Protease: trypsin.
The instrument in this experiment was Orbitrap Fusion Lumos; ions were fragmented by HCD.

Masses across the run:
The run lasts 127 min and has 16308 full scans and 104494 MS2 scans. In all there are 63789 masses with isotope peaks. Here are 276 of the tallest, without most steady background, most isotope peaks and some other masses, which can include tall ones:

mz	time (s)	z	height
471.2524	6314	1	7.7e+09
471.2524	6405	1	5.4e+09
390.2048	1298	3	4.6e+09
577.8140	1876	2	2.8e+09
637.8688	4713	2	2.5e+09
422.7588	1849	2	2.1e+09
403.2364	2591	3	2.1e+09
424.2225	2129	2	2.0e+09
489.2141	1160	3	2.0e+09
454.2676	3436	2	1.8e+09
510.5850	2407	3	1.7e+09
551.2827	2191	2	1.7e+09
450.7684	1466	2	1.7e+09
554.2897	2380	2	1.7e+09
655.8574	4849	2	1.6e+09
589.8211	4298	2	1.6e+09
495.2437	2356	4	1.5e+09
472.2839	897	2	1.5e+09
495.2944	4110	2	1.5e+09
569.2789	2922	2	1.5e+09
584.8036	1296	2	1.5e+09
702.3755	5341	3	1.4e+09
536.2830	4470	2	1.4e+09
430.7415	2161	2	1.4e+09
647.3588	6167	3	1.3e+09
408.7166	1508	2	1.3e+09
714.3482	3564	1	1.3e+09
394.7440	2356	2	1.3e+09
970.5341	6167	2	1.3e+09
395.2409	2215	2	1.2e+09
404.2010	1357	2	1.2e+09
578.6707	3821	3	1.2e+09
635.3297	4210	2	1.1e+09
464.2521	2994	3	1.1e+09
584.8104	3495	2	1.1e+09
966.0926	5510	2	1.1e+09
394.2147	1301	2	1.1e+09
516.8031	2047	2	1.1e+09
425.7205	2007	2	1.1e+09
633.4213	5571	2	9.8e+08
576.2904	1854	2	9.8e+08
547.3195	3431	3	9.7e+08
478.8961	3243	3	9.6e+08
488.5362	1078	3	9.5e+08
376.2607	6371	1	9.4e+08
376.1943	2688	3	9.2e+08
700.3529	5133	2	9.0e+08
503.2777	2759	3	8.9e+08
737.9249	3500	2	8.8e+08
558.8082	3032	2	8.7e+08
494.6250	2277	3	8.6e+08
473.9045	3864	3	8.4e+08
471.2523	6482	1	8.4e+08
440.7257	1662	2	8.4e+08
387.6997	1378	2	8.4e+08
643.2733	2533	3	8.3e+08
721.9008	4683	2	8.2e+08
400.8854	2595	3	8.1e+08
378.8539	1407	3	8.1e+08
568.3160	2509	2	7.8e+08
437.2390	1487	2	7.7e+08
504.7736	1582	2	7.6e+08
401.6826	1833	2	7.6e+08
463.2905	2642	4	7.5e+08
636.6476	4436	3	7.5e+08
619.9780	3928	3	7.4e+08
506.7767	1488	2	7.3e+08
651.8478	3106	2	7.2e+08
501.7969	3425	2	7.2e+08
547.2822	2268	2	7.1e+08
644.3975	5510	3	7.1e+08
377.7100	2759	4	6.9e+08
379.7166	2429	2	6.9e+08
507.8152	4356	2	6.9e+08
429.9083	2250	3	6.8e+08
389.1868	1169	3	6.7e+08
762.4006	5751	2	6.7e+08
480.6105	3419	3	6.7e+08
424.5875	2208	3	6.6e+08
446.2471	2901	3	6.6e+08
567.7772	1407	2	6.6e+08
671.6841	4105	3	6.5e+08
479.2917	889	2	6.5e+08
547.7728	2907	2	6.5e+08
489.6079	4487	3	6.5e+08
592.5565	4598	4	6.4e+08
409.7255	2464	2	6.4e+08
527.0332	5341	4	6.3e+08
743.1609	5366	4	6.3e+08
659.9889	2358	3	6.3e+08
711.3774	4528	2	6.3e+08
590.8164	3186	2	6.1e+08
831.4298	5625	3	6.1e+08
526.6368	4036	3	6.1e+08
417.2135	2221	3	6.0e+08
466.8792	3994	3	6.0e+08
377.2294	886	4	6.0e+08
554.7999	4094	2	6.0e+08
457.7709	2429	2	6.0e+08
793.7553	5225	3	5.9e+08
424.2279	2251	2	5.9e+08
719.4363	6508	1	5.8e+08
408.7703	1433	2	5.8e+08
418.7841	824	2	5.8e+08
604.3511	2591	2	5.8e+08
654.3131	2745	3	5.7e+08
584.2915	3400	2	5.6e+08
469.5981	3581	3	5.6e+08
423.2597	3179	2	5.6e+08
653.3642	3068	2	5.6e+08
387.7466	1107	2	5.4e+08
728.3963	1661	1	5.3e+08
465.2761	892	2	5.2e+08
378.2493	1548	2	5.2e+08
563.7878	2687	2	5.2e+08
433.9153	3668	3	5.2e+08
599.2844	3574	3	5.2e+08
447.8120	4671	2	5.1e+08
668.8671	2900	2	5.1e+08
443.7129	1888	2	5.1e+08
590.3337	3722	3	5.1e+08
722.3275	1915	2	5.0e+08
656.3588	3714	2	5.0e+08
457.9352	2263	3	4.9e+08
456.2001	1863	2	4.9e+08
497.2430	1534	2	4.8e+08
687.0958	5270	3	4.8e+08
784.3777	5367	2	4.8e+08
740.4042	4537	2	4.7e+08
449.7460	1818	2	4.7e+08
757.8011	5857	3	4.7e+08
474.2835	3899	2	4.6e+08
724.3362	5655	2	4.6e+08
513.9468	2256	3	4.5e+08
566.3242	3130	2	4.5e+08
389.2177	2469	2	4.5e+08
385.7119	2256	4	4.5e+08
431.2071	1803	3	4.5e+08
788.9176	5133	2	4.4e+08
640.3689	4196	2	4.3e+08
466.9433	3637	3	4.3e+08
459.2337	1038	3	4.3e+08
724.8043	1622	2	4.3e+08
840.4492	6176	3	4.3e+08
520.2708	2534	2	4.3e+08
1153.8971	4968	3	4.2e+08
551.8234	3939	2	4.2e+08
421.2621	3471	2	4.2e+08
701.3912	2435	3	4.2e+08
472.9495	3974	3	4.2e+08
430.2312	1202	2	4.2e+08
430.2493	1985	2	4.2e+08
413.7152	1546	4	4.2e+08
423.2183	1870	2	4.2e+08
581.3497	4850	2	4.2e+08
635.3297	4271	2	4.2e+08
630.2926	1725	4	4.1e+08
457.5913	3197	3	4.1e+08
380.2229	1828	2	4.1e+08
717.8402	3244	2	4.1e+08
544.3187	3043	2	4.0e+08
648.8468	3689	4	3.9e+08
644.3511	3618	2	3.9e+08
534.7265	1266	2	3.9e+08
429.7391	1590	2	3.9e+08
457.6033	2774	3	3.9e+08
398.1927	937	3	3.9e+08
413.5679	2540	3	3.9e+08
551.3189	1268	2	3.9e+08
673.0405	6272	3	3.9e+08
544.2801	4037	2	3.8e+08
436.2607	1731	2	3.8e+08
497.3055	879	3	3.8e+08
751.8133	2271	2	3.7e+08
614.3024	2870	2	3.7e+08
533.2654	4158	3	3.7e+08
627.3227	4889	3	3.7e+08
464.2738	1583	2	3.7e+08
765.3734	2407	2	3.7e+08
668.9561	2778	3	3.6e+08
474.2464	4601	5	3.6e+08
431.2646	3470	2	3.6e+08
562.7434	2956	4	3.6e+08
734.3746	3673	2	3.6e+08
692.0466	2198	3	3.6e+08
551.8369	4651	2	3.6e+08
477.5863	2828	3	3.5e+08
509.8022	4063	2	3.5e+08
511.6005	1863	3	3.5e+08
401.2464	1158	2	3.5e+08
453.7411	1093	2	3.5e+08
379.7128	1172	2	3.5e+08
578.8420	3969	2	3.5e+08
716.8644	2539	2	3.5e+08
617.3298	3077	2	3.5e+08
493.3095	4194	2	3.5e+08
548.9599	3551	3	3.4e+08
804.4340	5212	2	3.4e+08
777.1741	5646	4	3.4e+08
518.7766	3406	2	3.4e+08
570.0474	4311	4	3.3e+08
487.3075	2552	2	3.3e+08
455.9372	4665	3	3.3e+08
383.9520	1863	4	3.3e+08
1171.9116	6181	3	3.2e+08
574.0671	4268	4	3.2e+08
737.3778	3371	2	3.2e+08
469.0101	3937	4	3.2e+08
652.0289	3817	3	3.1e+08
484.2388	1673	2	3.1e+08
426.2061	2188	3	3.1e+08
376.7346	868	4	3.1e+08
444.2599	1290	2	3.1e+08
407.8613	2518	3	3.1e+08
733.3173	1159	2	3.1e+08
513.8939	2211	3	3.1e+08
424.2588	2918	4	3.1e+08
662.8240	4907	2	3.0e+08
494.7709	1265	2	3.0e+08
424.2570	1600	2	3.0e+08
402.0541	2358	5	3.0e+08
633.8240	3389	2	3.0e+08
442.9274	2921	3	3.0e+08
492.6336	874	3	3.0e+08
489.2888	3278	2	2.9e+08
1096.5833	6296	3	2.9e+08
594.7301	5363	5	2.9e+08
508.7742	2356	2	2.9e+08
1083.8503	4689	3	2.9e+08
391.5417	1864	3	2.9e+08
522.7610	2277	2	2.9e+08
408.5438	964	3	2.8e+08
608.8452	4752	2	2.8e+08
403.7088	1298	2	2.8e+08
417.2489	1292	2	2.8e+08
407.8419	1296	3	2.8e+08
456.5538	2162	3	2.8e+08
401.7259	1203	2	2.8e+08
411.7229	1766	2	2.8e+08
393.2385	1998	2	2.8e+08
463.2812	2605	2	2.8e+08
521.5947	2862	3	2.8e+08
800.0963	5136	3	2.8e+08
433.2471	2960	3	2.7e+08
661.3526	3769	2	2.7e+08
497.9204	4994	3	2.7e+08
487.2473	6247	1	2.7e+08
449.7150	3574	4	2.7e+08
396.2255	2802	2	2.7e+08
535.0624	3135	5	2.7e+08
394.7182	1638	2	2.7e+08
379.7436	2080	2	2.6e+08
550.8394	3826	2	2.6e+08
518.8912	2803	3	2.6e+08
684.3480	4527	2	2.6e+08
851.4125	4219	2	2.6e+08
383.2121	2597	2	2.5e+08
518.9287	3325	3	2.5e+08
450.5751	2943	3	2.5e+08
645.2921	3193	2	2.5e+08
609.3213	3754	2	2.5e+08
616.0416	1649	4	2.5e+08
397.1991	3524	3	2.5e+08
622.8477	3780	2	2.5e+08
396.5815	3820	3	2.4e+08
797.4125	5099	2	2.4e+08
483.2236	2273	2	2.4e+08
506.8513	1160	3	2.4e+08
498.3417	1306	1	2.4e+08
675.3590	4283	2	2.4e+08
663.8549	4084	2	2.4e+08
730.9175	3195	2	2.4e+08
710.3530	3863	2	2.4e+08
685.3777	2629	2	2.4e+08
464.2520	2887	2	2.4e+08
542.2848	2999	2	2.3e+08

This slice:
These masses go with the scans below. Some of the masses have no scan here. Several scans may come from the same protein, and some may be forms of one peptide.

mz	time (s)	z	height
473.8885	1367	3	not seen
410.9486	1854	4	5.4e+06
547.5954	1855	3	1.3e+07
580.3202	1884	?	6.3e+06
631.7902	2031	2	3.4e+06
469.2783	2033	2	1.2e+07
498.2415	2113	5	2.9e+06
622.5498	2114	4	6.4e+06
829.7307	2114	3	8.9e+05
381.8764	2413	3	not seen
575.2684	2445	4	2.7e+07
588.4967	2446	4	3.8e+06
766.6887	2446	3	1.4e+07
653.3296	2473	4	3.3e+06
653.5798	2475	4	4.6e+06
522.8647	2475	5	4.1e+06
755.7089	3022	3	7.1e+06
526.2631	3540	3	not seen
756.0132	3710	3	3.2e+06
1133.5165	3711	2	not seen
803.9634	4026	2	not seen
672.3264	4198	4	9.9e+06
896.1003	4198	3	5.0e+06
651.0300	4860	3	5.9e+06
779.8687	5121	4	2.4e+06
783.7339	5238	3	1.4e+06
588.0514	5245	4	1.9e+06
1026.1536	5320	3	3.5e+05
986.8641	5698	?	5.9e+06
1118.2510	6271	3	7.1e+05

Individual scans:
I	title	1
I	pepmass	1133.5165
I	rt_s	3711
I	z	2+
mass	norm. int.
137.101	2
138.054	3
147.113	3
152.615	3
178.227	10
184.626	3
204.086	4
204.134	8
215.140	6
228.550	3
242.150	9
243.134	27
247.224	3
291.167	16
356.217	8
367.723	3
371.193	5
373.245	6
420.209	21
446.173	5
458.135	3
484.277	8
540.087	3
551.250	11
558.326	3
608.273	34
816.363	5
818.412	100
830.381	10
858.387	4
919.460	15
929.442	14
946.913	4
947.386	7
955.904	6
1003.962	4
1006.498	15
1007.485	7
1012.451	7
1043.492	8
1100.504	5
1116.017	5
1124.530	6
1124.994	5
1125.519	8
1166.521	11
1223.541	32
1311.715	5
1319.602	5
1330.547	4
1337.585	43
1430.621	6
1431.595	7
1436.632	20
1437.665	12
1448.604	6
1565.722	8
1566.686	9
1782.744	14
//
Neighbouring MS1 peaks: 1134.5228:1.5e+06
Peptide matches:
- LELQGC[Carbamidomethyl]EVNGC[Carbamidomethyl]STPLGMESGK [99%]
Ion assignments: 147.11 = y1 | 204.13 = y2 | 215.14 = a2 | 242.15 = internal LQ | 243.13 = b2 | 291.17 = y3 | 356.22 = b3 | 371.19 = internal ELQ | 420.21 = y4 | 446.17 = internal GC[Carbamidomethyl]EV | 484.28 = b4 | 551.25 = y5 | 608.27 = y6 | 818.41 = y8 | 830.38 = b7 | 919.46 = y9 | 929.44 = b8 | 946.91 = y18-H2O(2+) | 947.39 = y18-NH3(2+) | 955.90 = y18(2+) | 1006.50 = y10 | 1012.45 = y19(2+) | 1043.49 = b9 | 1100.50 = b10 | 1124.99 = precursor-NH3(2+) | 1166.52 = y11 | 1223.54 = y12 | 1330.55 = b12-NH3 | 1337.59 = y13 | 1430.62 = b13-H2O | 1431.60 = b13-NH3 | 1448.60 = b13 | 1782.74 = y17

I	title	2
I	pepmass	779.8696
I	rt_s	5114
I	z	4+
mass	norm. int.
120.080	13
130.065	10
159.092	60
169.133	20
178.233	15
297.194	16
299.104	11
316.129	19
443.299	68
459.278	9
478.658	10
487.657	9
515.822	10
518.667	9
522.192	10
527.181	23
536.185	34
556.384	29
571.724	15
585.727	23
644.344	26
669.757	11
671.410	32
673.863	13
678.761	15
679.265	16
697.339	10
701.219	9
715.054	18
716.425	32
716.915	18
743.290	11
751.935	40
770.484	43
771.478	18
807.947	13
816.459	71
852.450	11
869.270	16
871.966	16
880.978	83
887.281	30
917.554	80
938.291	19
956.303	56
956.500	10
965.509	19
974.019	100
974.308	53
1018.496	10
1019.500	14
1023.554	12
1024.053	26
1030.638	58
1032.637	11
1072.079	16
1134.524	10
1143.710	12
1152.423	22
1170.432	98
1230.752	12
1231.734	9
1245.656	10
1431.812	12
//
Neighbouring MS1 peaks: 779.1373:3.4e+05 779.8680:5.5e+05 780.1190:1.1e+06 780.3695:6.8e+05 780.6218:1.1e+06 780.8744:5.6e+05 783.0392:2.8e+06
Peptide matches:
- ENC[Carbamidomethyl]HC[Carbamidomethyl]GESPVWEEASNSLLFVDIPAKK [99%]
Ion assignments: 120.08 = immonium F | 159.09 = immonium W | 297.19 = internal PAK | 316.13 = internal WE | 443.30 = y4 | 459.28 = y8(2+) | 478.66 = b8-H2O(2+) | 487.66 = b8(2+) | 515.82 = y9(2+) | 527.18 = b9-H2O(2+) | 536.19 = b9(2+) | 556.38 = y5 | 585.73 = b10(2+) | 669.76 = b11-H2O(2+) | 671.41 = y6 | 678.76 = b11(2+) | 679.27 = b11(2+) isotope | 701.22 = b5 | 715.05 = y19(3+) | 716.43 = y13(2+) | 743.29 = b12(2+) | 751.94 = y14(2+) | 770.48 = y7 | 807.95 = y15-NH3(2+) | 816.46 = y15(2+) | 869.27 = b7-H2O | 871.97 = y16-H2O(2+) | 880.98 = y16(2+) | 887.28 = b7 | 917.55 = y8 | 956.30 = b8-H2O | 965.51 = y17-NH3(2+) | 974.02 = y17(2+) | 974.31 = b8 | 1023.55 = y18(2+) | 1024.05 = y18(2+) isotope | 1030.64 = y9 | 1072.08 = y19(2+) | 1143.71 = y10 | 1152.42 = b10-H2O | 1170.43 = b10 | 1230.75 = y11 | 1431.81 = y13

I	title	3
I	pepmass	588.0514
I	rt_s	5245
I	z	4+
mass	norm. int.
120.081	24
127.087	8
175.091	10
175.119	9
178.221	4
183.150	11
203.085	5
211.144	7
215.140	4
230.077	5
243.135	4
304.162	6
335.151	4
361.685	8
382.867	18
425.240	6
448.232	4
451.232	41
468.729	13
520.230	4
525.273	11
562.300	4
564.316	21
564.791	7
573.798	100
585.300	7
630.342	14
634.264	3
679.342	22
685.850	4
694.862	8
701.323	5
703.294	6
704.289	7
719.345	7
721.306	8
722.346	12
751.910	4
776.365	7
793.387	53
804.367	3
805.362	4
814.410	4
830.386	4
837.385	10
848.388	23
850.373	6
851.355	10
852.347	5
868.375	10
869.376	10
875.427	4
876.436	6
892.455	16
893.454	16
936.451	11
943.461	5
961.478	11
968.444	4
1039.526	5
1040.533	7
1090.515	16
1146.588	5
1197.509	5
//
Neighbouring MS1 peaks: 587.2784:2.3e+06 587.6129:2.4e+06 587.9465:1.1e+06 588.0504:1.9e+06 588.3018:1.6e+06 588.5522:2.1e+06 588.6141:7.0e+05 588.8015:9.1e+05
Peptide matches:
- FPETLMEIEIPIVDHHIC[Carbamidomethyl]R [99%]
Ion assignments: 120.08 = immonium F | 175.12 = y1 | 183.15 = internal IP-CO | 211.14 = internal IP | 215.14 = internal TL | 243.14 = internal EI | 335.15 = y2 | 361.69 = y5(2+) | 382.87 = y9(3+) | 425.24 = internal PIVD | 448.23 = y3 | 468.73 = y7(2+) | 525.27 = y8(2+) | 562.30 = internal PIVDH | 564.79 = y9-H2O(2+) | 573.80 = y9(2+) | 585.30 = y4 | 630.34 = y10(2+) | 685.85 = y11-H2O(2+) | 694.86 = y11(2+) | 701.32 = internal PETLME | 719.35 = b6 | 722.35 = y5 | 830.39 = b7-H2O | 837.39 = y6 | 848.39 = b7 | 936.45 = y7 | 943.46 = b8-H2O | 961.48 = b8 | 1090.52 = b9 | 1146.59 = y9

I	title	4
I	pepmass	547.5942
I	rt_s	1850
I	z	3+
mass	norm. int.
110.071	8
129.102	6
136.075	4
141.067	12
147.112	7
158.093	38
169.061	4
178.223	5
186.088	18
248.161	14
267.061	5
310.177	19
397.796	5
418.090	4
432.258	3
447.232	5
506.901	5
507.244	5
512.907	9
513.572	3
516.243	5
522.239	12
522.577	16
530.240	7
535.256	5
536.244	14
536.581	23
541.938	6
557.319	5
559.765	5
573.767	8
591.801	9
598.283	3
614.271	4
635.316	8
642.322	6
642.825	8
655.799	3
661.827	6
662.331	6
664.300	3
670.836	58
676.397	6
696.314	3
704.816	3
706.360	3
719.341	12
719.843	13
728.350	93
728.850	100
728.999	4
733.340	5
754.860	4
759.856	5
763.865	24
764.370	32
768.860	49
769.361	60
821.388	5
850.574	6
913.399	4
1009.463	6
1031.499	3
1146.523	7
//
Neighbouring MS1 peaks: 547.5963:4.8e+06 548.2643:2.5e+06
Peptide matches:
- NADGTIRYDSTHYK [99%]
Ion assignments: 110.07 = immonium H | 129.10 = y1-H2O | 136.08 = immonium Y | 147.11 = y1 | 158.09 = a2 | 169.06 = b2-NH3 | 186.09 = b2 | 310.18 = y2 | 447.23 = y3 | 535.26 = y8(2+) | 591.80 = y9(2+) | 635.32 = y5 | 642.32 = y10(2+) | 642.83 = y10(2+) isotope | 661.83 = y11-H2O(2+) | 662.33 = y11-NH3(2+) | 670.84 = y11(2+) | 719.34 = y12-H2O(2+) | 719.84 = y12-NH3(2+) | 728.35 = y12(2+) | 728.85 = y12(2+) isotope | 754.86 = y13-H2O(2+) | 763.87 = y13(2+) | 764.37 = y13(2+) isotope | 913.40 = y7

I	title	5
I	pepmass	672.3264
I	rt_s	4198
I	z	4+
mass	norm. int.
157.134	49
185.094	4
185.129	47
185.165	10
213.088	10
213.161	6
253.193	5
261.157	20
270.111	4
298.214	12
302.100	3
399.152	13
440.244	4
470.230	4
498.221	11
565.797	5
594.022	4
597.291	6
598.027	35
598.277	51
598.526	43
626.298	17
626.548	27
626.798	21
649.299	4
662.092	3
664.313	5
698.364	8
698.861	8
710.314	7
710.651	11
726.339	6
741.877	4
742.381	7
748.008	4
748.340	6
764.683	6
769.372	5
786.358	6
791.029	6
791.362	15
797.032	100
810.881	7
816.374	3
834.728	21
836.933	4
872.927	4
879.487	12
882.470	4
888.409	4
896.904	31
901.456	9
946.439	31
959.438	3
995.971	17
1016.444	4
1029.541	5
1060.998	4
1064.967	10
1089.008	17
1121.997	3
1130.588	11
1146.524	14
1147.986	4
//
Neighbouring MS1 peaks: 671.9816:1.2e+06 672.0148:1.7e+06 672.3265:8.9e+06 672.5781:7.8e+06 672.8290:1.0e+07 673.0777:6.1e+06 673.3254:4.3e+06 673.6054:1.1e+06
Peptide matches:
- AILPDGEVVGDSARYEVEHC[Carbamidomethyl]LDNK [90%]
Ion assignments: 157.13 = a2 | 185.09 = internal PD-CO | 185.13 = b2 | 213.09 = internal PD | 261.16 = y2 | 270.11 = internal PDG | 298.21 = b3 | 302.10 = internal DGE | 399.15 = internal PDGE | 498.22 = internal PDGEV | 597.29 = internal PDGEVV | 598.03 = y21(4+) | 598.28 = y15(3+) | 626.30 = y22(4+) | 626.55 = y22(4+) isotope | 626.80 = y22(4+) 2nd isotope | 649.30 = y5 | 664.31 = y17(3+) | 726.34 = y19(3+) | 764.68 = y20(3+) | 786.36 = y6 | 797.03 = y21(3+) | 810.88 = y13(2+) | 834.73 = y22(3+) | 896.90 = y15(2+) | 946.44 = y16(2+) | 995.97 = y17(2+) | 1089.01 = y19(2+) | 1146.52 = y20(2+)

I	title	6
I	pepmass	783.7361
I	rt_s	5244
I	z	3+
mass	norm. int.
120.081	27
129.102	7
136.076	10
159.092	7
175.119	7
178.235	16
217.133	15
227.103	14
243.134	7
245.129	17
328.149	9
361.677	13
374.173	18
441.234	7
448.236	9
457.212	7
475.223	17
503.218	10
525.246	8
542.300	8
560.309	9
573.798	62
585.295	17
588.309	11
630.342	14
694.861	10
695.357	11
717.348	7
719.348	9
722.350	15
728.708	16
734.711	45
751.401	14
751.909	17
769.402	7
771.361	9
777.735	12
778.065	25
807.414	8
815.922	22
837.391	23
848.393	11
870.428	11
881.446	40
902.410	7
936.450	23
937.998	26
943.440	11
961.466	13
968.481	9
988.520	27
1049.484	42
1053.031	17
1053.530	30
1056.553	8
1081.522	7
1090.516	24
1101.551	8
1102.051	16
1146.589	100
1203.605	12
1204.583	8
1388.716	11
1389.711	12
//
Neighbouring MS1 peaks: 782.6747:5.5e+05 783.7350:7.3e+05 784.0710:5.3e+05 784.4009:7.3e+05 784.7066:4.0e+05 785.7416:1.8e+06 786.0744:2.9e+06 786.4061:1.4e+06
The same neutral mass as scan 3, at another charge and at about the same time. Recurring here: scan 3's y5, y5(2+), y6, y7, y9, y9(2+), y10(2+) and y11(2+).
Peptide matches:
- FPETLMEIEIPIVDHHIC[Carbamidomethyl]R [90%]
Ion assignments: 120.08 = immonium F | 175.12 = y1 | 217.13 = a2 | 227.10 = internal PE | 243.13 = internal EI | 245.13 = b2 | 361.68 = y5(2+) | 374.17 = b3 | 441.23 = internal PETL | 448.24 = y3 | 457.21 = b4-H2O | 475.22 = b4 | 503.22 = internal MEIE | 560.31 = a5 | 573.80 = y9(2+) | 585.30 = y4 | 588.31 = b5 | 630.34 = y10(2+) | 694.86 = y11(2+) | 695.36 = y11(2+) isotope | 719.35 = b6 | 722.35 = y5 | 734.71 = y18(3+) | 751.40 = y12(2+) | 751.91 = y12(2+) isotope | 777.74 = precursor-H2O(3+) | 778.07 = precursor-NH3(3+) | 807.41 = y13-NH3(2+) | 815.92 = y13(2+) | 837.39 = y6 | 848.39 = b7 | 881.45 = y14(2+) | 936.45 = y7 | 938.00 = y15(2+) | 961.47 = b8 | 988.52 = y16(2+) | 1053.03 = y17(2+) | 1053.53 = y17(2+) isotope | 1090.52 = b9 | 1101.55 = y18(2+) | 1102.05 = y18(2+) isotope | 1146.59 = y9 | 1203.61 = b10 | 1388.72 = y11 | 1389.71 = y11 isotope

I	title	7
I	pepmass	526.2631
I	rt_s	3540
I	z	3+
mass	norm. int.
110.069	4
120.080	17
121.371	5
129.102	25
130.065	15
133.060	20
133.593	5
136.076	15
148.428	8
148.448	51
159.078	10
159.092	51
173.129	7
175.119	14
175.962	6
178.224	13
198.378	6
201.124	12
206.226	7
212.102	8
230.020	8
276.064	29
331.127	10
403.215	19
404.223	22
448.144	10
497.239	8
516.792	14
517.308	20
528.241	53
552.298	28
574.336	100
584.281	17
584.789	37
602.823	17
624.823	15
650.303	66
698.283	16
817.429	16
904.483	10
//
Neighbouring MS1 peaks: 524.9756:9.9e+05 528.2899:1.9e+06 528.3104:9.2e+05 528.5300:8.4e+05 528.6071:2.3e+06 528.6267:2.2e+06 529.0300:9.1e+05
Peptide matches:
- TNDIGTASGWGLTQR [90%]
Ion assignments: 159.09 = immonium W | 175.12 = y1 | 331.13 = b3 | 404.22 = y3 | 517.31 = y4 | 574.34 = y5 | 817.43 = y7

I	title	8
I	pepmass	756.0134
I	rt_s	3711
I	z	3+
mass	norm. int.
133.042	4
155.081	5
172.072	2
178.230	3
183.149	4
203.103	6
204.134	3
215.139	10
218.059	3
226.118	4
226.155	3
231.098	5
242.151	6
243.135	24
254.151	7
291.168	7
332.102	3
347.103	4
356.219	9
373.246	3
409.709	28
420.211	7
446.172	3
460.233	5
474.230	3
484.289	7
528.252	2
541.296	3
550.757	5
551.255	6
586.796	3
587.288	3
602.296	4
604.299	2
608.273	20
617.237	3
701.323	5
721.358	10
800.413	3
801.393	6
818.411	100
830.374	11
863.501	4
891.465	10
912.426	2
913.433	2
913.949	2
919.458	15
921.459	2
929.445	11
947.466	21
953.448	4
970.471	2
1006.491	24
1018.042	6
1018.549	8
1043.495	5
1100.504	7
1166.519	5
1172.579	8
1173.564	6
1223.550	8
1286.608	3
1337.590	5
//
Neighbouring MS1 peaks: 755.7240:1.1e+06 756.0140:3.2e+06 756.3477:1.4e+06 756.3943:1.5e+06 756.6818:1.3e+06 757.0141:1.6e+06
Same neutral mass as scan 1, at another charge and at about the same time. The peaks in common include scan 1's y5, y6, y8, y9, y10, y11, y12 and y13.
Peptide matches:
- LELQGC[Carbamidomethyl]EVNGC[Carbamidomethyl]STPLGMESGK [99%]
Ion assignments: 133.04 = immonium C(cam) | 172.07 = internal NG | 204.13 = y2 | 215.14 = a2 | 218.06 = internal GC[Carbamidomethyl] | 242.15 = internal LQ | 243.14 = b2 | 291.17 = y3 | 332.10 = internal NGC[Carbamidomethyl] | 347.10 = internal GC[Carbamidomethyl]E | 356.22 = b3 | 409.71 = y8(2+) | 420.21 = y4 | 446.17 = internal GC[Carbamidomethyl]EV | 460.23 = y9(2+) | 528.25 = internal PLGME | 541.30 = b5 | 551.26 = y5 | 608.27 = y6 | 701.32 = b6 | 721.36 = y7 | 801.39 = y8-NH3 | 818.41 = y8 | 830.37 = b7 | 912.43 = b8-NH3 | 913.43 = b8-NH3 isotope | 919.46 = y9 | 929.45 = b8 | 1006.49 = y10 | 1043.50 = b9 | 1100.50 = b10 | 1166.52 = y11 | 1223.55 = y12 | 1337.59 = y13

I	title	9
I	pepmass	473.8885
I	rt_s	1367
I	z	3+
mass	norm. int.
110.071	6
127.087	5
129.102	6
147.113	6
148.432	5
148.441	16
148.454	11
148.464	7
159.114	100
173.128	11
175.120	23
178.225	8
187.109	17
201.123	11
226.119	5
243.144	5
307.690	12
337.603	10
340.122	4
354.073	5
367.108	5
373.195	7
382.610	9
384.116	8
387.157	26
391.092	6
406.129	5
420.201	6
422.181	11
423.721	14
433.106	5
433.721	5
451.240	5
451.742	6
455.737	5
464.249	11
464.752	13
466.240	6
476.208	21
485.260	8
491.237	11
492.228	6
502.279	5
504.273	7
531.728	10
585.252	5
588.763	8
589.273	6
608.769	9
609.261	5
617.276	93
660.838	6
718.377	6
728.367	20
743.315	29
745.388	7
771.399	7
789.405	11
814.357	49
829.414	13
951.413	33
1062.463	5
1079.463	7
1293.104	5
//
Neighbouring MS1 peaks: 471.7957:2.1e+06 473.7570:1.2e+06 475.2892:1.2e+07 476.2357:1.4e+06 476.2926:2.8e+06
Peptide matches:
- SVGPQHAGTYSC[Carbamidomethyl]R [99%]
Ion assignments: 110.07 = immonium H | 159.11 = a2 | 175.12 = y1 | 187.11 = b2 | 226.12 = b3-H2O | 420.20 = internal GPQH | 422.18 = y3 | 476.21 = y8(2+) | 491.24 = internal PQHAG | 531.73 = y9-NH3(2+) | 585.25 = y4 | 588.76 = y10(2+) | 589.27 = b6-NH3 | 608.77 = y11-NH3(2+) | 617.28 = y11(2+) | 743.32 = y6 | 814.36 = y7 | 951.41 = y8 | 1062.46 = y9-NH3 | 1079.46 = y9

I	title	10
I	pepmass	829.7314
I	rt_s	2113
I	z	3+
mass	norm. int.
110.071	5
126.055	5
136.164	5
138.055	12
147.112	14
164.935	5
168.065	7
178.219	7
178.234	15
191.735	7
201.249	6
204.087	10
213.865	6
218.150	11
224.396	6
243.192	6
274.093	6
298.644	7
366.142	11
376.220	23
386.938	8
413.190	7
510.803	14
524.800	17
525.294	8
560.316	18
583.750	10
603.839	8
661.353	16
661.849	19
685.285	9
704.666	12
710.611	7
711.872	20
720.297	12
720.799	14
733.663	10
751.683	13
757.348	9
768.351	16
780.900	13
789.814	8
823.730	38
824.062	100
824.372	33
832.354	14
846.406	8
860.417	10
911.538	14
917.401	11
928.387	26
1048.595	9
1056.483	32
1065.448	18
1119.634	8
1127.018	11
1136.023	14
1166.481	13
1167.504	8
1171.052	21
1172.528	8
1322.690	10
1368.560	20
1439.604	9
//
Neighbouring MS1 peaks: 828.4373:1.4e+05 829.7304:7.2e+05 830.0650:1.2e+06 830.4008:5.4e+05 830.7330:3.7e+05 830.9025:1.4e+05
Peptide matches:
- VVGRLEAVSHASDTHC[Carbamidomethyl]GYGDSAAK [99%]
Ion assignments: 110.07 = immonium H | 147.11 = y1 | 218.15 = y2 | 376.22 = y4 | 524.80 = b10(2+) | 560.32 = b11(2+) | 583.75 = y11(2+) | 603.84 = b12(2+) | 661.35 = b13(2+) | 661.85 = b13(2+) isotope | 711.87 = b14(2+) | 720.30 = y14(2+) | 720.80 = y14(2+) isotope | 768.35 = y8 | 823.73 = precursor-H2O(3+) | 824.06 = precursor-NH3(3+) | 832.35 = y16(2+) | 860.42 = b16(2+) | 911.54 = b9 | 917.40 = y18(2+) | 928.39 = y9 | 1048.60 = b10 | 1056.48 = b20(2+) | 1065.45 = y10 | 1119.63 = b11 | 1127.02 = b22-NH3(2+) | 1136.02 = y22-H2O(2+) | 1166.48 = y11 | 1171.05 = b23(2+) | 1368.56 = y13 | 1439.60 = y14

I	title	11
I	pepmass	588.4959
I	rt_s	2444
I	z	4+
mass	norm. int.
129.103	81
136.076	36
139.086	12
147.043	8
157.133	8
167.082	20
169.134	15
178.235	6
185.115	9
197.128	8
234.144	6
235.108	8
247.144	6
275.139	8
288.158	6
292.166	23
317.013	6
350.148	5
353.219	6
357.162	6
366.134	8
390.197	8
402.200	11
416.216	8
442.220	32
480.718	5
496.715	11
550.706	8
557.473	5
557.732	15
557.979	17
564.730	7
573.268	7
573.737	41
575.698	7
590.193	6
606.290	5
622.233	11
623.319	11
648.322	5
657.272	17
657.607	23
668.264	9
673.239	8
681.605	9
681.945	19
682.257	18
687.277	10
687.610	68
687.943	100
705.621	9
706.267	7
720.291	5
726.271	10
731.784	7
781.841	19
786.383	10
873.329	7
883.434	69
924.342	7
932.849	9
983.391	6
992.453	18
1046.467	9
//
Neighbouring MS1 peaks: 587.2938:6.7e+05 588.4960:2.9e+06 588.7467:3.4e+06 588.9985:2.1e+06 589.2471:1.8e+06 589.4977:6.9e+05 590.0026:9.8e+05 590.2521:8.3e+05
Peptide matches:
- YKPVC[Carbamidomethyl]NQVEC[Carbamidomethyl]HPYFNQSK with an iron(III) ion in place of three protons (+52.911 Da) (unlocalised) [40%]
- something else [60%]
Ion assignments: 129.10 = y1-H2O | 136.08 = immonium Y | 234.14 = y2 | 275.14 = b2-NH3 | 292.17 = b2 | 357.16 = internal PVC[Carbamidomethyl] | 442.22 = y7(2+) | 606.29 = y5-NH3 | 623.32 = y5 | 648.32 = b5 | 673.24 = y10-NH3(2+) | 687.28 = y16(3+) | 786.38 = y6 | 883.43 = y7

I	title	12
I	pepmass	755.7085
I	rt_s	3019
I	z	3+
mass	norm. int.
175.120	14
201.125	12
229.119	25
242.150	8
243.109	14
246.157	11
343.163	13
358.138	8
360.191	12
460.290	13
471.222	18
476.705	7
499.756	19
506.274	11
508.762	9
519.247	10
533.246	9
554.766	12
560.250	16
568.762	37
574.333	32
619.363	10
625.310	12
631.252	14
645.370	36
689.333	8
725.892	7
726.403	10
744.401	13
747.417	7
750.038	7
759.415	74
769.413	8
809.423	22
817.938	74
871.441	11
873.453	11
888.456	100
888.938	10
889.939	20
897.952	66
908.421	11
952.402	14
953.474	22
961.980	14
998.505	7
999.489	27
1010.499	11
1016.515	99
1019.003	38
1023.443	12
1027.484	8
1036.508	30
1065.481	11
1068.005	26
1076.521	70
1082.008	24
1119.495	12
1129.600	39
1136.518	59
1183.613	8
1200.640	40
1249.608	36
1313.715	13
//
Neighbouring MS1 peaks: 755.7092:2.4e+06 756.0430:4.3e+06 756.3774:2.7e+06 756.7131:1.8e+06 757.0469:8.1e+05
Peptide matches:
- IDNQC[Carbamidomethyl]PSHLAIQENANTLAR [99%]
Ion assignments: 175.12 = y1 | 201.13 = a2 | 229.12 = b2 | 242.15 = internal IQ | 243.11 = internal NQ | 246.16 = y2 | 343.16 = b3 | 358.14 = internal DNQ | 460.29 = y4 | 471.22 = b4 | 476.71 = b8(2+) | 499.76 = y9-H2O(2+) | 506.27 = internal PSHLA | 508.76 = y9(2+) | 533.25 = b9(2+) | 560.25 = b10-NH3(2+) | 568.76 = b10(2+) | 574.33 = y5 | 619.36 = internal PSHLAI | 625.31 = b11(2+) | 631.25 = b5 | 645.37 = y6 | 689.33 = b12(2+) | 725.89 = y13(2+) | 750.04 = precursor-NH3(3+) | 759.42 = y7 | 769.41 = y14(2+) | 809.42 = y15-NH3(2+) | 817.94 = y15(2+) | 871.44 = y8-NH3 | 888.46 = y8 | 888.94 = y16-H2O(2+) | 897.95 = y16(2+) | 952.40 = b8 | 953.47 = y17-NH3(2+) | 961.98 = y17(2+) | 998.51 = y9-H2O | 999.49 = y9-NH3 | 1016.52 = y9 | 1019.00 = y18(2+) | 1065.48 = b9 | 1068.01 = y19-NH3(2+) | 1076.52 = y19(2+) | 1119.50 = b10-NH3 | 1129.60 = y10 | 1136.52 = b10 | 1183.61 = y11-NH3 | 1200.64 = y11 | 1249.61 = b11 | 1313.72 = y12

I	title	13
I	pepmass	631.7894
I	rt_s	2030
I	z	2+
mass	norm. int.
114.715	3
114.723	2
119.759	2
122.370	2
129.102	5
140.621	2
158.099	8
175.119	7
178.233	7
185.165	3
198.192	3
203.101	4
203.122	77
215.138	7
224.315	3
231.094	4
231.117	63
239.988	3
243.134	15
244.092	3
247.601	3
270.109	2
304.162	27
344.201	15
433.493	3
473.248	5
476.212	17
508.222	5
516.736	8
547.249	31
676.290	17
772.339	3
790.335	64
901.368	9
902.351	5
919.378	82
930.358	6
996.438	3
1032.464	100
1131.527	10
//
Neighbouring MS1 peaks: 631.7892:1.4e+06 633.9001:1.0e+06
Peptide matches:
- MVIENEAGDER [99%]
Ion assignments: 175.12 = y1 | 203.12 = a2 | 215.14 = internal IE-CO | 231.12 = b2 | 243.13 = internal IE | 244.09 = internal EN | 304.16 = y2 | 344.20 = b3 | 473.25 = b4 | 476.21 = y4 | 508.22 = y9-NH3(2+) | 516.74 = y9(2+) | 547.25 = y5 | 676.29 = y6 | 790.34 = y7 | 901.37 = y8-H2O | 902.35 = y8-NH3 | 919.38 = y8 | 1032.46 = y9 | 1131.53 = y10

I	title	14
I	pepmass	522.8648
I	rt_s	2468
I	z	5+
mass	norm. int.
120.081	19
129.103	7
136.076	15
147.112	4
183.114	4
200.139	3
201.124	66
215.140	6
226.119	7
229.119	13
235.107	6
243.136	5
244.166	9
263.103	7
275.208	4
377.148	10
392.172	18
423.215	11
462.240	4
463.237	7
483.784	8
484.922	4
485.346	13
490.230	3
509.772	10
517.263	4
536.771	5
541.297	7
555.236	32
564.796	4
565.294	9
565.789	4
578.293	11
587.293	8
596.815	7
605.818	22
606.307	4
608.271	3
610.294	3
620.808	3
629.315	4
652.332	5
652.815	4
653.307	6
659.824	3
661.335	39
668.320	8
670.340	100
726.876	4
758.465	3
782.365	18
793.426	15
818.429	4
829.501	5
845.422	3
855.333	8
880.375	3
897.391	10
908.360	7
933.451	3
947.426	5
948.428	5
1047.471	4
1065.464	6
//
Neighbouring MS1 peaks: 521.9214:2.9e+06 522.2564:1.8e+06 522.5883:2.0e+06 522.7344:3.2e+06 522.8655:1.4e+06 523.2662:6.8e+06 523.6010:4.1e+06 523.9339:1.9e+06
Peptide matches:
- LGHSPPHAQFTYQQPQPHSVEPK [90%]
Ion assignments: 120.08 = immonium F | 129.10 = y1-H2O | 136.08 = immonium Y | 147.11 = y1 | 244.17 = y2 | 463.24 = b9(2+) | 509.77 = y9(2+) | 536.77 = b10(2+) | 541.30 = y5-H2O | 564.80 = y10-H2O(2+) | 565.29 = y10-NH3(2+) | 578.29 = b11-H2O(2+) | 587.29 = b11(2+) | 629.32 = y11-NH3(2+) | 659.82 = b12-H2O(2+) | 793.43 = y7 | 845.42 = b15(2+)

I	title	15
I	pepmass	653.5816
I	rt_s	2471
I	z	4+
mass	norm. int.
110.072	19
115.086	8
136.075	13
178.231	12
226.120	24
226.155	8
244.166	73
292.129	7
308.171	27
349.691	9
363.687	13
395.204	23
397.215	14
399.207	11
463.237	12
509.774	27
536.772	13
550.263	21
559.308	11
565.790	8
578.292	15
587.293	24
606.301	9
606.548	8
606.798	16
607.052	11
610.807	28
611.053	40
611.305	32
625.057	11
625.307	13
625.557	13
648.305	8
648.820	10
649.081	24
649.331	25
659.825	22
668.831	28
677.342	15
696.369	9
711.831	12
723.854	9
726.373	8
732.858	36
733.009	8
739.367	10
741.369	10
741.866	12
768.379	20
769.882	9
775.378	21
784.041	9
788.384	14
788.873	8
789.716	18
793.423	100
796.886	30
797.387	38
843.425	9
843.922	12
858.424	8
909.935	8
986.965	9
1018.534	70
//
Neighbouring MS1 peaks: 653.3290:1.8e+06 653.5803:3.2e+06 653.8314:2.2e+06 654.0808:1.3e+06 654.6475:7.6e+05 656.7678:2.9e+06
Peptide matches:
- LGHSPPHAQFTYQQPQPHSVEPK via the M+1 peak [99%]
Ion assignments: 110.07 = immonium H | 136.08 = immonium Y | 226.12 = internal QP | 226.16 = y2-H2O | 244.17 = y2 | 292.13 = internal YQ | 308.17 = b3 | 363.69 = b7(2+) | 395.20 = b4 | 397.22 = y7(2+) | 399.21 = b8(2+) | 463.24 = b9(2+) | 509.77 = y9(2+) | 536.77 = b10(2+) | 550.26 = internal PHSVE | 559.31 = y5 | 578.29 = b11-H2O(2+) | 587.29 = b11(2+) | 625.06 = y22(4+) | 625.31 = y22(4+) isotope | 625.56 = y22(4+) 2nd isotope | 648.82 = precursor-H2O(4+) | 659.83 = b12-H2O(2+) | 668.83 = b12(2+) | 696.37 = y6 | 723.85 = b13-H2O(2+) | 726.37 = b7 | 732.86 = b13(2+) | 739.37 = y19(3+) | 768.38 = y20(3+) | 769.88 = y13(2+) | 789.72 = b21(3+) | 793.42 = y7 | 796.89 = b14(2+) | 797.39 = b14(2+) isotope | 843.43 = y14(2+) | 843.92 = y14(2+) isotope | 1018.53 = y9

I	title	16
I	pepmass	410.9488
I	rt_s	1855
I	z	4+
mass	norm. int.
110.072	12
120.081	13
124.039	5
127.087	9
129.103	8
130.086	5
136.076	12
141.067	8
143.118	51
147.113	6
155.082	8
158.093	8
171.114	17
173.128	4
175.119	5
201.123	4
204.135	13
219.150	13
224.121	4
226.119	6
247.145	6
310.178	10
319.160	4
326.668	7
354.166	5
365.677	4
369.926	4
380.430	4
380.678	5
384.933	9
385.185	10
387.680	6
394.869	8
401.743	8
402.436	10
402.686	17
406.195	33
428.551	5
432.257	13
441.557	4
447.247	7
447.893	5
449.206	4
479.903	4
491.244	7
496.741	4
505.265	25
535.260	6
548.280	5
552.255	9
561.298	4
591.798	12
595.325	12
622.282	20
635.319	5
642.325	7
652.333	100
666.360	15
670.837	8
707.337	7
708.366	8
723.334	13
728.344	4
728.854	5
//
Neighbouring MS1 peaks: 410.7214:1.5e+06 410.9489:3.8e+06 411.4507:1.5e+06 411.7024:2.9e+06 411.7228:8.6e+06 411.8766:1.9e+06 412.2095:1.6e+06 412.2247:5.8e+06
Same neutral mass as scan 4, in a different charge state and at about the same time. The peaks in common include that scan's y1, y2, y5, y8(2+), y9(2+), y10(2+), y11(2+) and y12(2+).
Peptide matches:
- NADGTIRYDSTHYK [99%]
Ion assignments: 110.07 = immonium H | 129.10 = y1-H2O | 130.09 = y1-NH3 | 136.08 = immonium Y | 147.11 = y1 | 158.09 = a2 | 224.12 = y3(2+) | 310.18 = y2 | 394.87 = y9(3+) | 428.55 = y10(3+) | 535.26 = y8(2+) | 548.28 = y4 | 591.80 = y9(2+) | 635.32 = y5 | 642.33 = y10(2+) | 670.84 = y11(2+) | 728.34 = y12(2+)
Another precursor seems to contribute: AVFVSDGK, charge 2, m/z 411.72; its peaks: 171.11 = b2 | 204.14 = y2 | 319.16 = y3 | 406.20 = y4 | 505.27 = y5 | 652.33 = y6

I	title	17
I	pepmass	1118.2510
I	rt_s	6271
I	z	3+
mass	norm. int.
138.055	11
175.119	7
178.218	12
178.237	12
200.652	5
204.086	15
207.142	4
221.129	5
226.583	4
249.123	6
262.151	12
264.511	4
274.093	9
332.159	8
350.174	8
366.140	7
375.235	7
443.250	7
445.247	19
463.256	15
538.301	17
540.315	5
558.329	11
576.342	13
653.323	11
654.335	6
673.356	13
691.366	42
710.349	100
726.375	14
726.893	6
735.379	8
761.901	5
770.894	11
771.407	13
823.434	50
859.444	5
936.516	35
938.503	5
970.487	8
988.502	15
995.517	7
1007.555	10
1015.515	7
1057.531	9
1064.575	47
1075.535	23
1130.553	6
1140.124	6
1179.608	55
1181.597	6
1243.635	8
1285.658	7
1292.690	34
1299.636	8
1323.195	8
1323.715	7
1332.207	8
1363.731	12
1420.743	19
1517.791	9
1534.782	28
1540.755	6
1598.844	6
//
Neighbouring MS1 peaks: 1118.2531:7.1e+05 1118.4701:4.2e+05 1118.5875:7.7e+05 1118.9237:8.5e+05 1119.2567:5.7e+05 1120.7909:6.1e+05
Peptide matches:
- TFTLLDPEASPLTTAFLNGALDGALLGDYLSR [99%]
Ion assignments: 175.12 = y1 | 221.13 = a2 | 249.12 = b2 | 262.15 = y2 | 332.16 = b3-H2O | 350.17 = b3 | 375.24 = y3 | 443.25 = internal TLLD | 445.25 = b4-H2O | 463.26 = b4 | 538.30 = y4 | 558.33 = b5-H2O | 576.34 = b5 | 653.32 = y5 | 673.36 = b6-H2O | 691.37 = b6 | 710.35 = y6 | 823.43 = y7 | 936.52 = y8 | 970.49 = b9-H2O | 988.50 = b9 | 1007.56 = y9 | 1057.53 = b10-H2O | 1064.58 = y10 | 1075.54 = b10 | 1179.61 = y11 | 1285.66 = b12 | 1292.69 = y12 | 1323.20 = y26-NH3(2+) | 1363.73 = y13 | 1420.74 = y14 | 1534.78 = y15

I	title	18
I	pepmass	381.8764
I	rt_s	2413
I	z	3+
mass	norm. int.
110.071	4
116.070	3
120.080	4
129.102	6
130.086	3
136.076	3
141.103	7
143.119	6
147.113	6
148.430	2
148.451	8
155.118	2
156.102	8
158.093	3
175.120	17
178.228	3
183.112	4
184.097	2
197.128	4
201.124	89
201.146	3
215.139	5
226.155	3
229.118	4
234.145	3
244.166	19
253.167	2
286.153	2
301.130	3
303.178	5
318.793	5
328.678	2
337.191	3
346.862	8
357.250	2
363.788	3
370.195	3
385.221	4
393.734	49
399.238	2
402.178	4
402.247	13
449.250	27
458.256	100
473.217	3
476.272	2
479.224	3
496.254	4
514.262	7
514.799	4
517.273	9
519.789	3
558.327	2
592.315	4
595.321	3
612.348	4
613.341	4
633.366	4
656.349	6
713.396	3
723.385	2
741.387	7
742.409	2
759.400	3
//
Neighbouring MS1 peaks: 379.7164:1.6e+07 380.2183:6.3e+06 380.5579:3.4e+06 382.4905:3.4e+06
Peptide matches:
- DIELRDVQR [99%]
Ion assignments: 158.09 = y1-NH3 | 175.12 = y1 | 201.12 = a2 | 229.12 = b2 | 286.15 = y2-NH3 | 303.18 = y2 | 328.68 = y5-NH3(2+) | 337.19 = y5(2+) | 385.22 = y3-NH3 | 393.73 = y6(2+) | 399.24 = internal ELR | 402.25 = y3 | 449.25 = y7-H2O(2+) | 458.26 = y7(2+) | 514.26 = internal ELRD | 514.80 = y8(2+) | 517.27 = y4 | 656.35 = y5-NH3

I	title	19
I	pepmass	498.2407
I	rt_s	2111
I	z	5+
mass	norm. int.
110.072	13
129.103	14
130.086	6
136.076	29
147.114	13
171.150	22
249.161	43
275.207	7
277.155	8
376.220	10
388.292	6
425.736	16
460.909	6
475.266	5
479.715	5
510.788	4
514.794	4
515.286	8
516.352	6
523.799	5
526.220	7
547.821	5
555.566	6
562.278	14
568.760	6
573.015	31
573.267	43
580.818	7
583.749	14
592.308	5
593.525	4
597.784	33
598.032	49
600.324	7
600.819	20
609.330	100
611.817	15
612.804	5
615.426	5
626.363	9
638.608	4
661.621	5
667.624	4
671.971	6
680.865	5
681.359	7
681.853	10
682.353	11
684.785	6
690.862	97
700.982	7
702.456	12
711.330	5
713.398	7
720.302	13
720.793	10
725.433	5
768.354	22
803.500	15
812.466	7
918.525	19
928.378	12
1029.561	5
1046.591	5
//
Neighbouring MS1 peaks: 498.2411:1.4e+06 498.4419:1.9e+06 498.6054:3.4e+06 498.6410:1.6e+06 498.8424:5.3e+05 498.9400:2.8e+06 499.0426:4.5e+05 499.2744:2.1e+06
Same neutral mass as scan 10, at another charge and at about the same time. Shared peaks include scan 10's y1, y4, y8, y9, y11(2+) and y14(2+).
Peptide matches:
- VVGRLEAVSHASDTHC[Carbamidomethyl]GYGDSAAK [90%]
Ion assignments: 110.07 = immonium H | 129.10 = y1-H2O | 130.09 = y1-NH3 | 136.08 = immonium Y | 147.11 = y1 | 171.15 = a2 | 376.22 = y4 | 526.22 = y15(3+) | 583.75 = y11(2+) | 684.79 = y13(2+) | 711.33 = y7 | 720.30 = y14(2+) | 725.43 = b7 | 768.35 = y8 | 928.38 = y9
Another precursor seems to contribute: IYGNQDTSVQLKK, charge 3, m/z 498.61; its peaks: 275.21 = y2 | 277.16 = b2 | 388.29 = y3 | 516.35 = y4 | 702.46 = y6 | 803.50 = y7 | 918.53 = y8 | 1046.59 = y9

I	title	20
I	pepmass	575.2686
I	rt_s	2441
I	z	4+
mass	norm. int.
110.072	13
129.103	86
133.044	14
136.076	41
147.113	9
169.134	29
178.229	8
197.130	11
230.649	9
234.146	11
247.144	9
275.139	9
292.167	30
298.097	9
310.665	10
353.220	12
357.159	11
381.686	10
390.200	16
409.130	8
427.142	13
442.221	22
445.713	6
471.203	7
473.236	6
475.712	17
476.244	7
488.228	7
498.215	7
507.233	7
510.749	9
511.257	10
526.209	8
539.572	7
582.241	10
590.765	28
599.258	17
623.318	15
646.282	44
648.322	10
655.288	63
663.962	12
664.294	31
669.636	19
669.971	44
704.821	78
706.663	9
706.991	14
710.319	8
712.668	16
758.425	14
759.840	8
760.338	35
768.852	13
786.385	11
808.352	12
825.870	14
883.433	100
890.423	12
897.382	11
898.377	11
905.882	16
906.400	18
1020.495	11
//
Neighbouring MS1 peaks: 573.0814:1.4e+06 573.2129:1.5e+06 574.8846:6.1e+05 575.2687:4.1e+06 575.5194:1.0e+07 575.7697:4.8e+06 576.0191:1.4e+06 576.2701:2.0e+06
Peptide matches:
- YKPVC[Carbamidomethyl]NQVEC[Carbamidomethyl]HPYFNQSK [99%]
Ion assignments: 110.07 = immonium H | 129.10 = y1-H2O | 133.04 = immonium C(cam) | 136.08 = immonium Y | 147.11 = y1 | 169.13 = internal PV-CO | 197.13 = internal PV | 234.15 = y2 | 275.14 = b2-NH3 | 292.17 = b2 | 298.10 = internal C[Carbamidomethyl]H | 357.16 = internal PVC[Carbamidomethyl] | 381.69 = b6(2+) | 409.13 = internal EC[Carbamidomethyl]H-H2O | 427.14 = internal EC[Carbamidomethyl]H | 442.22 = y7(2+) | 445.71 = b7(2+) | 471.20 = internal PVC[Carbamidomethyl]N | 476.24 = y4 | 510.75 = y8(2+) | 526.21 = internal VEC[Carbamidomethyl]H | 590.77 = y9(2+) | 623.32 = y5 | 648.32 = b5 | 655.29 = y10(2+) | 669.64 = y16(3+) | 669.97 = y16(3+) isotope | 704.82 = y11(2+) | 759.84 = y12-H2O(2+) | 760.34 = y12-NH3(2+) | 768.85 = y12(2+) | 786.39 = y6 | 825.87 = y13(2+) | 883.43 = y7 | 890.42 = b7 | 897.38 = y14-NH3(2+) | 905.88 = y14(2+) | 1020.50 = y8

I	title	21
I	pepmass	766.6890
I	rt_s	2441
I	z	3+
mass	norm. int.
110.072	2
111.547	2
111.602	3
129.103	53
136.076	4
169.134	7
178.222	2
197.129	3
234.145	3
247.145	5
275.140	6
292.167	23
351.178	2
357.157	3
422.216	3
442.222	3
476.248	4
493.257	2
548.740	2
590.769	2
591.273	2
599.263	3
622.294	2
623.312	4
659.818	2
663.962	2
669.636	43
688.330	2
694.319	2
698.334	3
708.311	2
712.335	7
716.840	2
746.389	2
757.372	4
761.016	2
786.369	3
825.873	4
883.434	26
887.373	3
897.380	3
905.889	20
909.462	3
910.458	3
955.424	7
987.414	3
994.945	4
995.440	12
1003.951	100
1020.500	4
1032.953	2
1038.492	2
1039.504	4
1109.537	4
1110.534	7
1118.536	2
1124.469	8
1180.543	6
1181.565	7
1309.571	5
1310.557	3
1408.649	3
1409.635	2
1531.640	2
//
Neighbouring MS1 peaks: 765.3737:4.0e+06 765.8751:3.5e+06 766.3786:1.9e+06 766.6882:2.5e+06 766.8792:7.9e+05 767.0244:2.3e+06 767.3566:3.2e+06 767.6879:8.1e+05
The same neutral mass as scan 20, in a different charge state and at about the same time. Shared peaks include scan 20's y5, y7, y7(2+), y8, y9(2+), y13(2+), y14(2+) and y16(3+).
Peptide matches:
- YKPVC[Carbamidomethyl]NQVEC[Carbamidomethyl]HPYFNQSK [99%]
Ion assignments: 110.07 = immonium H | 129.10 = y1-H2O | 136.08 = immonium Y | 169.13 = internal PV-CO | 197.13 = internal PV | 234.15 = y2 | 275.14 = b2-NH3 | 292.17 = b2 | 442.22 = y7(2+) | 476.25 = y4 | 590.77 = y9(2+) | 591.27 = y9(2+) isotope | 599.26 = internal PVC[Carbamidomethyl]NQ | 623.31 = y5 | 669.64 = y16(3+) | 698.33 = internal PVC[Carbamidomethyl]NQV | 708.31 = b11(2+) | 712.34 = y17(3+) | 761.02 = precursor-NH3(3+) | 825.87 = y13(2+) | 883.43 = y7 | 897.38 = y14-NH3(2+) | 905.89 = y14(2+) | 955.42 = y15(2+) | 994.95 = y16-H2O(2+) | 995.44 = y16-NH3(2+) | 1003.95 = y16(2+) | 1020.50 = y8 | 1032.95 = b16(2+) | 1118.54 = b9 | 1309.57 = y10 | 1408.65 = y11
Another precursor seems to contribute: VGGHAAEYGAEALER, charge 2, m/z 765.37; its peaks: 351.18 = b4 | 422.22 = b5 | 493.26 = b6 | 622.29 = b7

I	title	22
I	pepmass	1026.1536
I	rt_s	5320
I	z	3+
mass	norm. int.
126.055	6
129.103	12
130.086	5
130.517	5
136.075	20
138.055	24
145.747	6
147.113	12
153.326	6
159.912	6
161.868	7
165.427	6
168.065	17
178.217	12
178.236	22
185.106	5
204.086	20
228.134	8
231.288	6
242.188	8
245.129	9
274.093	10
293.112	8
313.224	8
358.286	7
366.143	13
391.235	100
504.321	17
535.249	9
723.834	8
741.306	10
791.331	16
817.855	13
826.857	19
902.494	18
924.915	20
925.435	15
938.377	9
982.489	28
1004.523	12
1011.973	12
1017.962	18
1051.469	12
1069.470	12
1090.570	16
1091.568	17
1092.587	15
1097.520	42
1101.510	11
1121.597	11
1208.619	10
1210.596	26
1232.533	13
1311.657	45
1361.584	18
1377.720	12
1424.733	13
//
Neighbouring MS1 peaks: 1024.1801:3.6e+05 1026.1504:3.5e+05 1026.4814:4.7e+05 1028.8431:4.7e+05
Peptide matches:
- TDC[Carbamidomethyl]HAGVGGTIYEYGALTIDGEEYIPFK [99%]
Ion assignments: 129.10 = y1-H2O | 130.09 = y1-NH3 | 136.08 = immonium Y | 147.11 = y1 | 228.13 = internal AGV | 245.13 = internal PF | 293.11 = b5(2+) | 391.24 = y3 | 504.32 = y4 | 535.25 = b11(2+) | 741.31 = b7 | 791.33 = b15(2+) | 817.86 = b16-H2O(2+) | 826.86 = b16(2+) | 924.92 = b18-H2O(2+) | 938.38 = b10-H2O | 982.49 = y8 | 1051.47 = b11-H2O | 1069.47 = b11 | 1097.52 = y9 | 1210.60 = y10 | 1232.53 = b12 | 1311.66 = y11 | 1361.58 = b13 | 1424.73 = y12

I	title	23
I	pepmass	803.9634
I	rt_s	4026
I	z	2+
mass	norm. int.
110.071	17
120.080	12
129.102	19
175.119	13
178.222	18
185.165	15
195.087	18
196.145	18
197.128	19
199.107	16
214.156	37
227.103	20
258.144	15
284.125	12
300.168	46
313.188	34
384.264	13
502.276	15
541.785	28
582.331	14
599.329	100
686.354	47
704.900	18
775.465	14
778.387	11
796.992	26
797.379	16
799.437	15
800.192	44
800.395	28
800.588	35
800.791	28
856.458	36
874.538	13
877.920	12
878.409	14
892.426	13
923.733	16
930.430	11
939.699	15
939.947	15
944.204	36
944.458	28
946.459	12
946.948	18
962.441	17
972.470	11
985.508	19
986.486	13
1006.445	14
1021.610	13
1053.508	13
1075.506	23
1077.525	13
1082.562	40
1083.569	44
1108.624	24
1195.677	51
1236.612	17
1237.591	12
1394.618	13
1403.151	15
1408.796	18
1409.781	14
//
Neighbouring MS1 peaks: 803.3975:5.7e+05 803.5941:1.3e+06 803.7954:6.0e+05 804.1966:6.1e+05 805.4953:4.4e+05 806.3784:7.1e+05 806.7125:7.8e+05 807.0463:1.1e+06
Peptide matches:
- VVNVSSFVSVNSLKK [90%]
Ion assignments: 120.08 = immonium F | 129.10 = y1-H2O | 313.19 = b3 | 704.90 = y13(2+) | 775.47 = y7 | 874.54 = y8 | 1021.61 = y9 | 1108.62 = y10 | 1195.68 = y11 | 1408.80 = y13

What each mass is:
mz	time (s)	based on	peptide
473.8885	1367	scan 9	SVGPQHAGTYSC[Carbamidomethyl]R
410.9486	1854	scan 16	NADGTIRYDSTHYK
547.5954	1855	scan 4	NADGTIRYDSTHYK
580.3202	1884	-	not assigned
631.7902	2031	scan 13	MVIENEAGDER
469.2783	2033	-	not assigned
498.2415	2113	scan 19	VVGRLEAVSHASDTHC[Carbamidomethyl]GYGDSAAK
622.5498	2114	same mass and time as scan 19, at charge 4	VVGRLEAVSHASDTHC[Carbamidomethyl]GYGDSAAK
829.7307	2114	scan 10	VVGRLEAVSHASDTHC[Carbamidomethyl]GYGDSAAK
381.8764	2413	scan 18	DIELRDVQR
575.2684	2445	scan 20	YKPVC[Carbamidomethyl]NQVEC[Carbamidomethyl]HPYFNQSK
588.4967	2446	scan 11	YKPVC[Carbamidomethyl]NQVEC[Carbamidomethyl]HPYFNQSK and an iron(III) ion in place of three protons (+52.911 Da), position not fixed by the fragments (only a guess)
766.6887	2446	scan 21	YKPVC[Carbamidomethyl]NQVEC[Carbamidomethyl]HPYFNQSK
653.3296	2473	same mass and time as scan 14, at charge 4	LGHSPPHAQFTYQQPQPHSVEPK
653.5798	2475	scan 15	LGHSPPHAQFTYQQPQPHSVEPK via the M+1 peak
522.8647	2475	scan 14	LGHSPPHAQFTYQQPQPHSVEPK
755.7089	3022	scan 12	IDNQC[Carbamidomethyl]PSHLAIQENANTLAR
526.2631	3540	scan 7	TNDIGTASGWGLTQR
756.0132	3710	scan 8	LELQGC[Carbamidomethyl]EVNGC[Carbamidomethyl]STPLGMESGK
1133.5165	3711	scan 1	LELQGC[Carbamidomethyl]EVNGC[Carbamidomethyl]STPLGMESGK
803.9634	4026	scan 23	VVNVSSFVSVNSLKK
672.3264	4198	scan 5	AILPDGEVVGDSARYEVEHC[Carbamidomethyl]LDNK
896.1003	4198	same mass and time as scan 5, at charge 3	AILPDGEVVGDSARYEVEHC[Carbamidomethyl]LDNK
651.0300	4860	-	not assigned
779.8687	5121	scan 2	ENC[Carbamidomethyl]HC[Carbamidomethyl]GESPVWEEASNSLLFVDIPAKK
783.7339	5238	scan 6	FPETLMEIEIPIVDHHIC[Carbamidomethyl]R
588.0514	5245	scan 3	FPETLMEIEIPIVDHHIC[Carbamidomethyl]R
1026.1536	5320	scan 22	TDC[Carbamidomethyl]HAGVGGTIYEYGALTIDGEEYIPFK
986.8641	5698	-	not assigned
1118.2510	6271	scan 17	TFTLLDPEASPLTTAFLNGALDGALLGDYLSR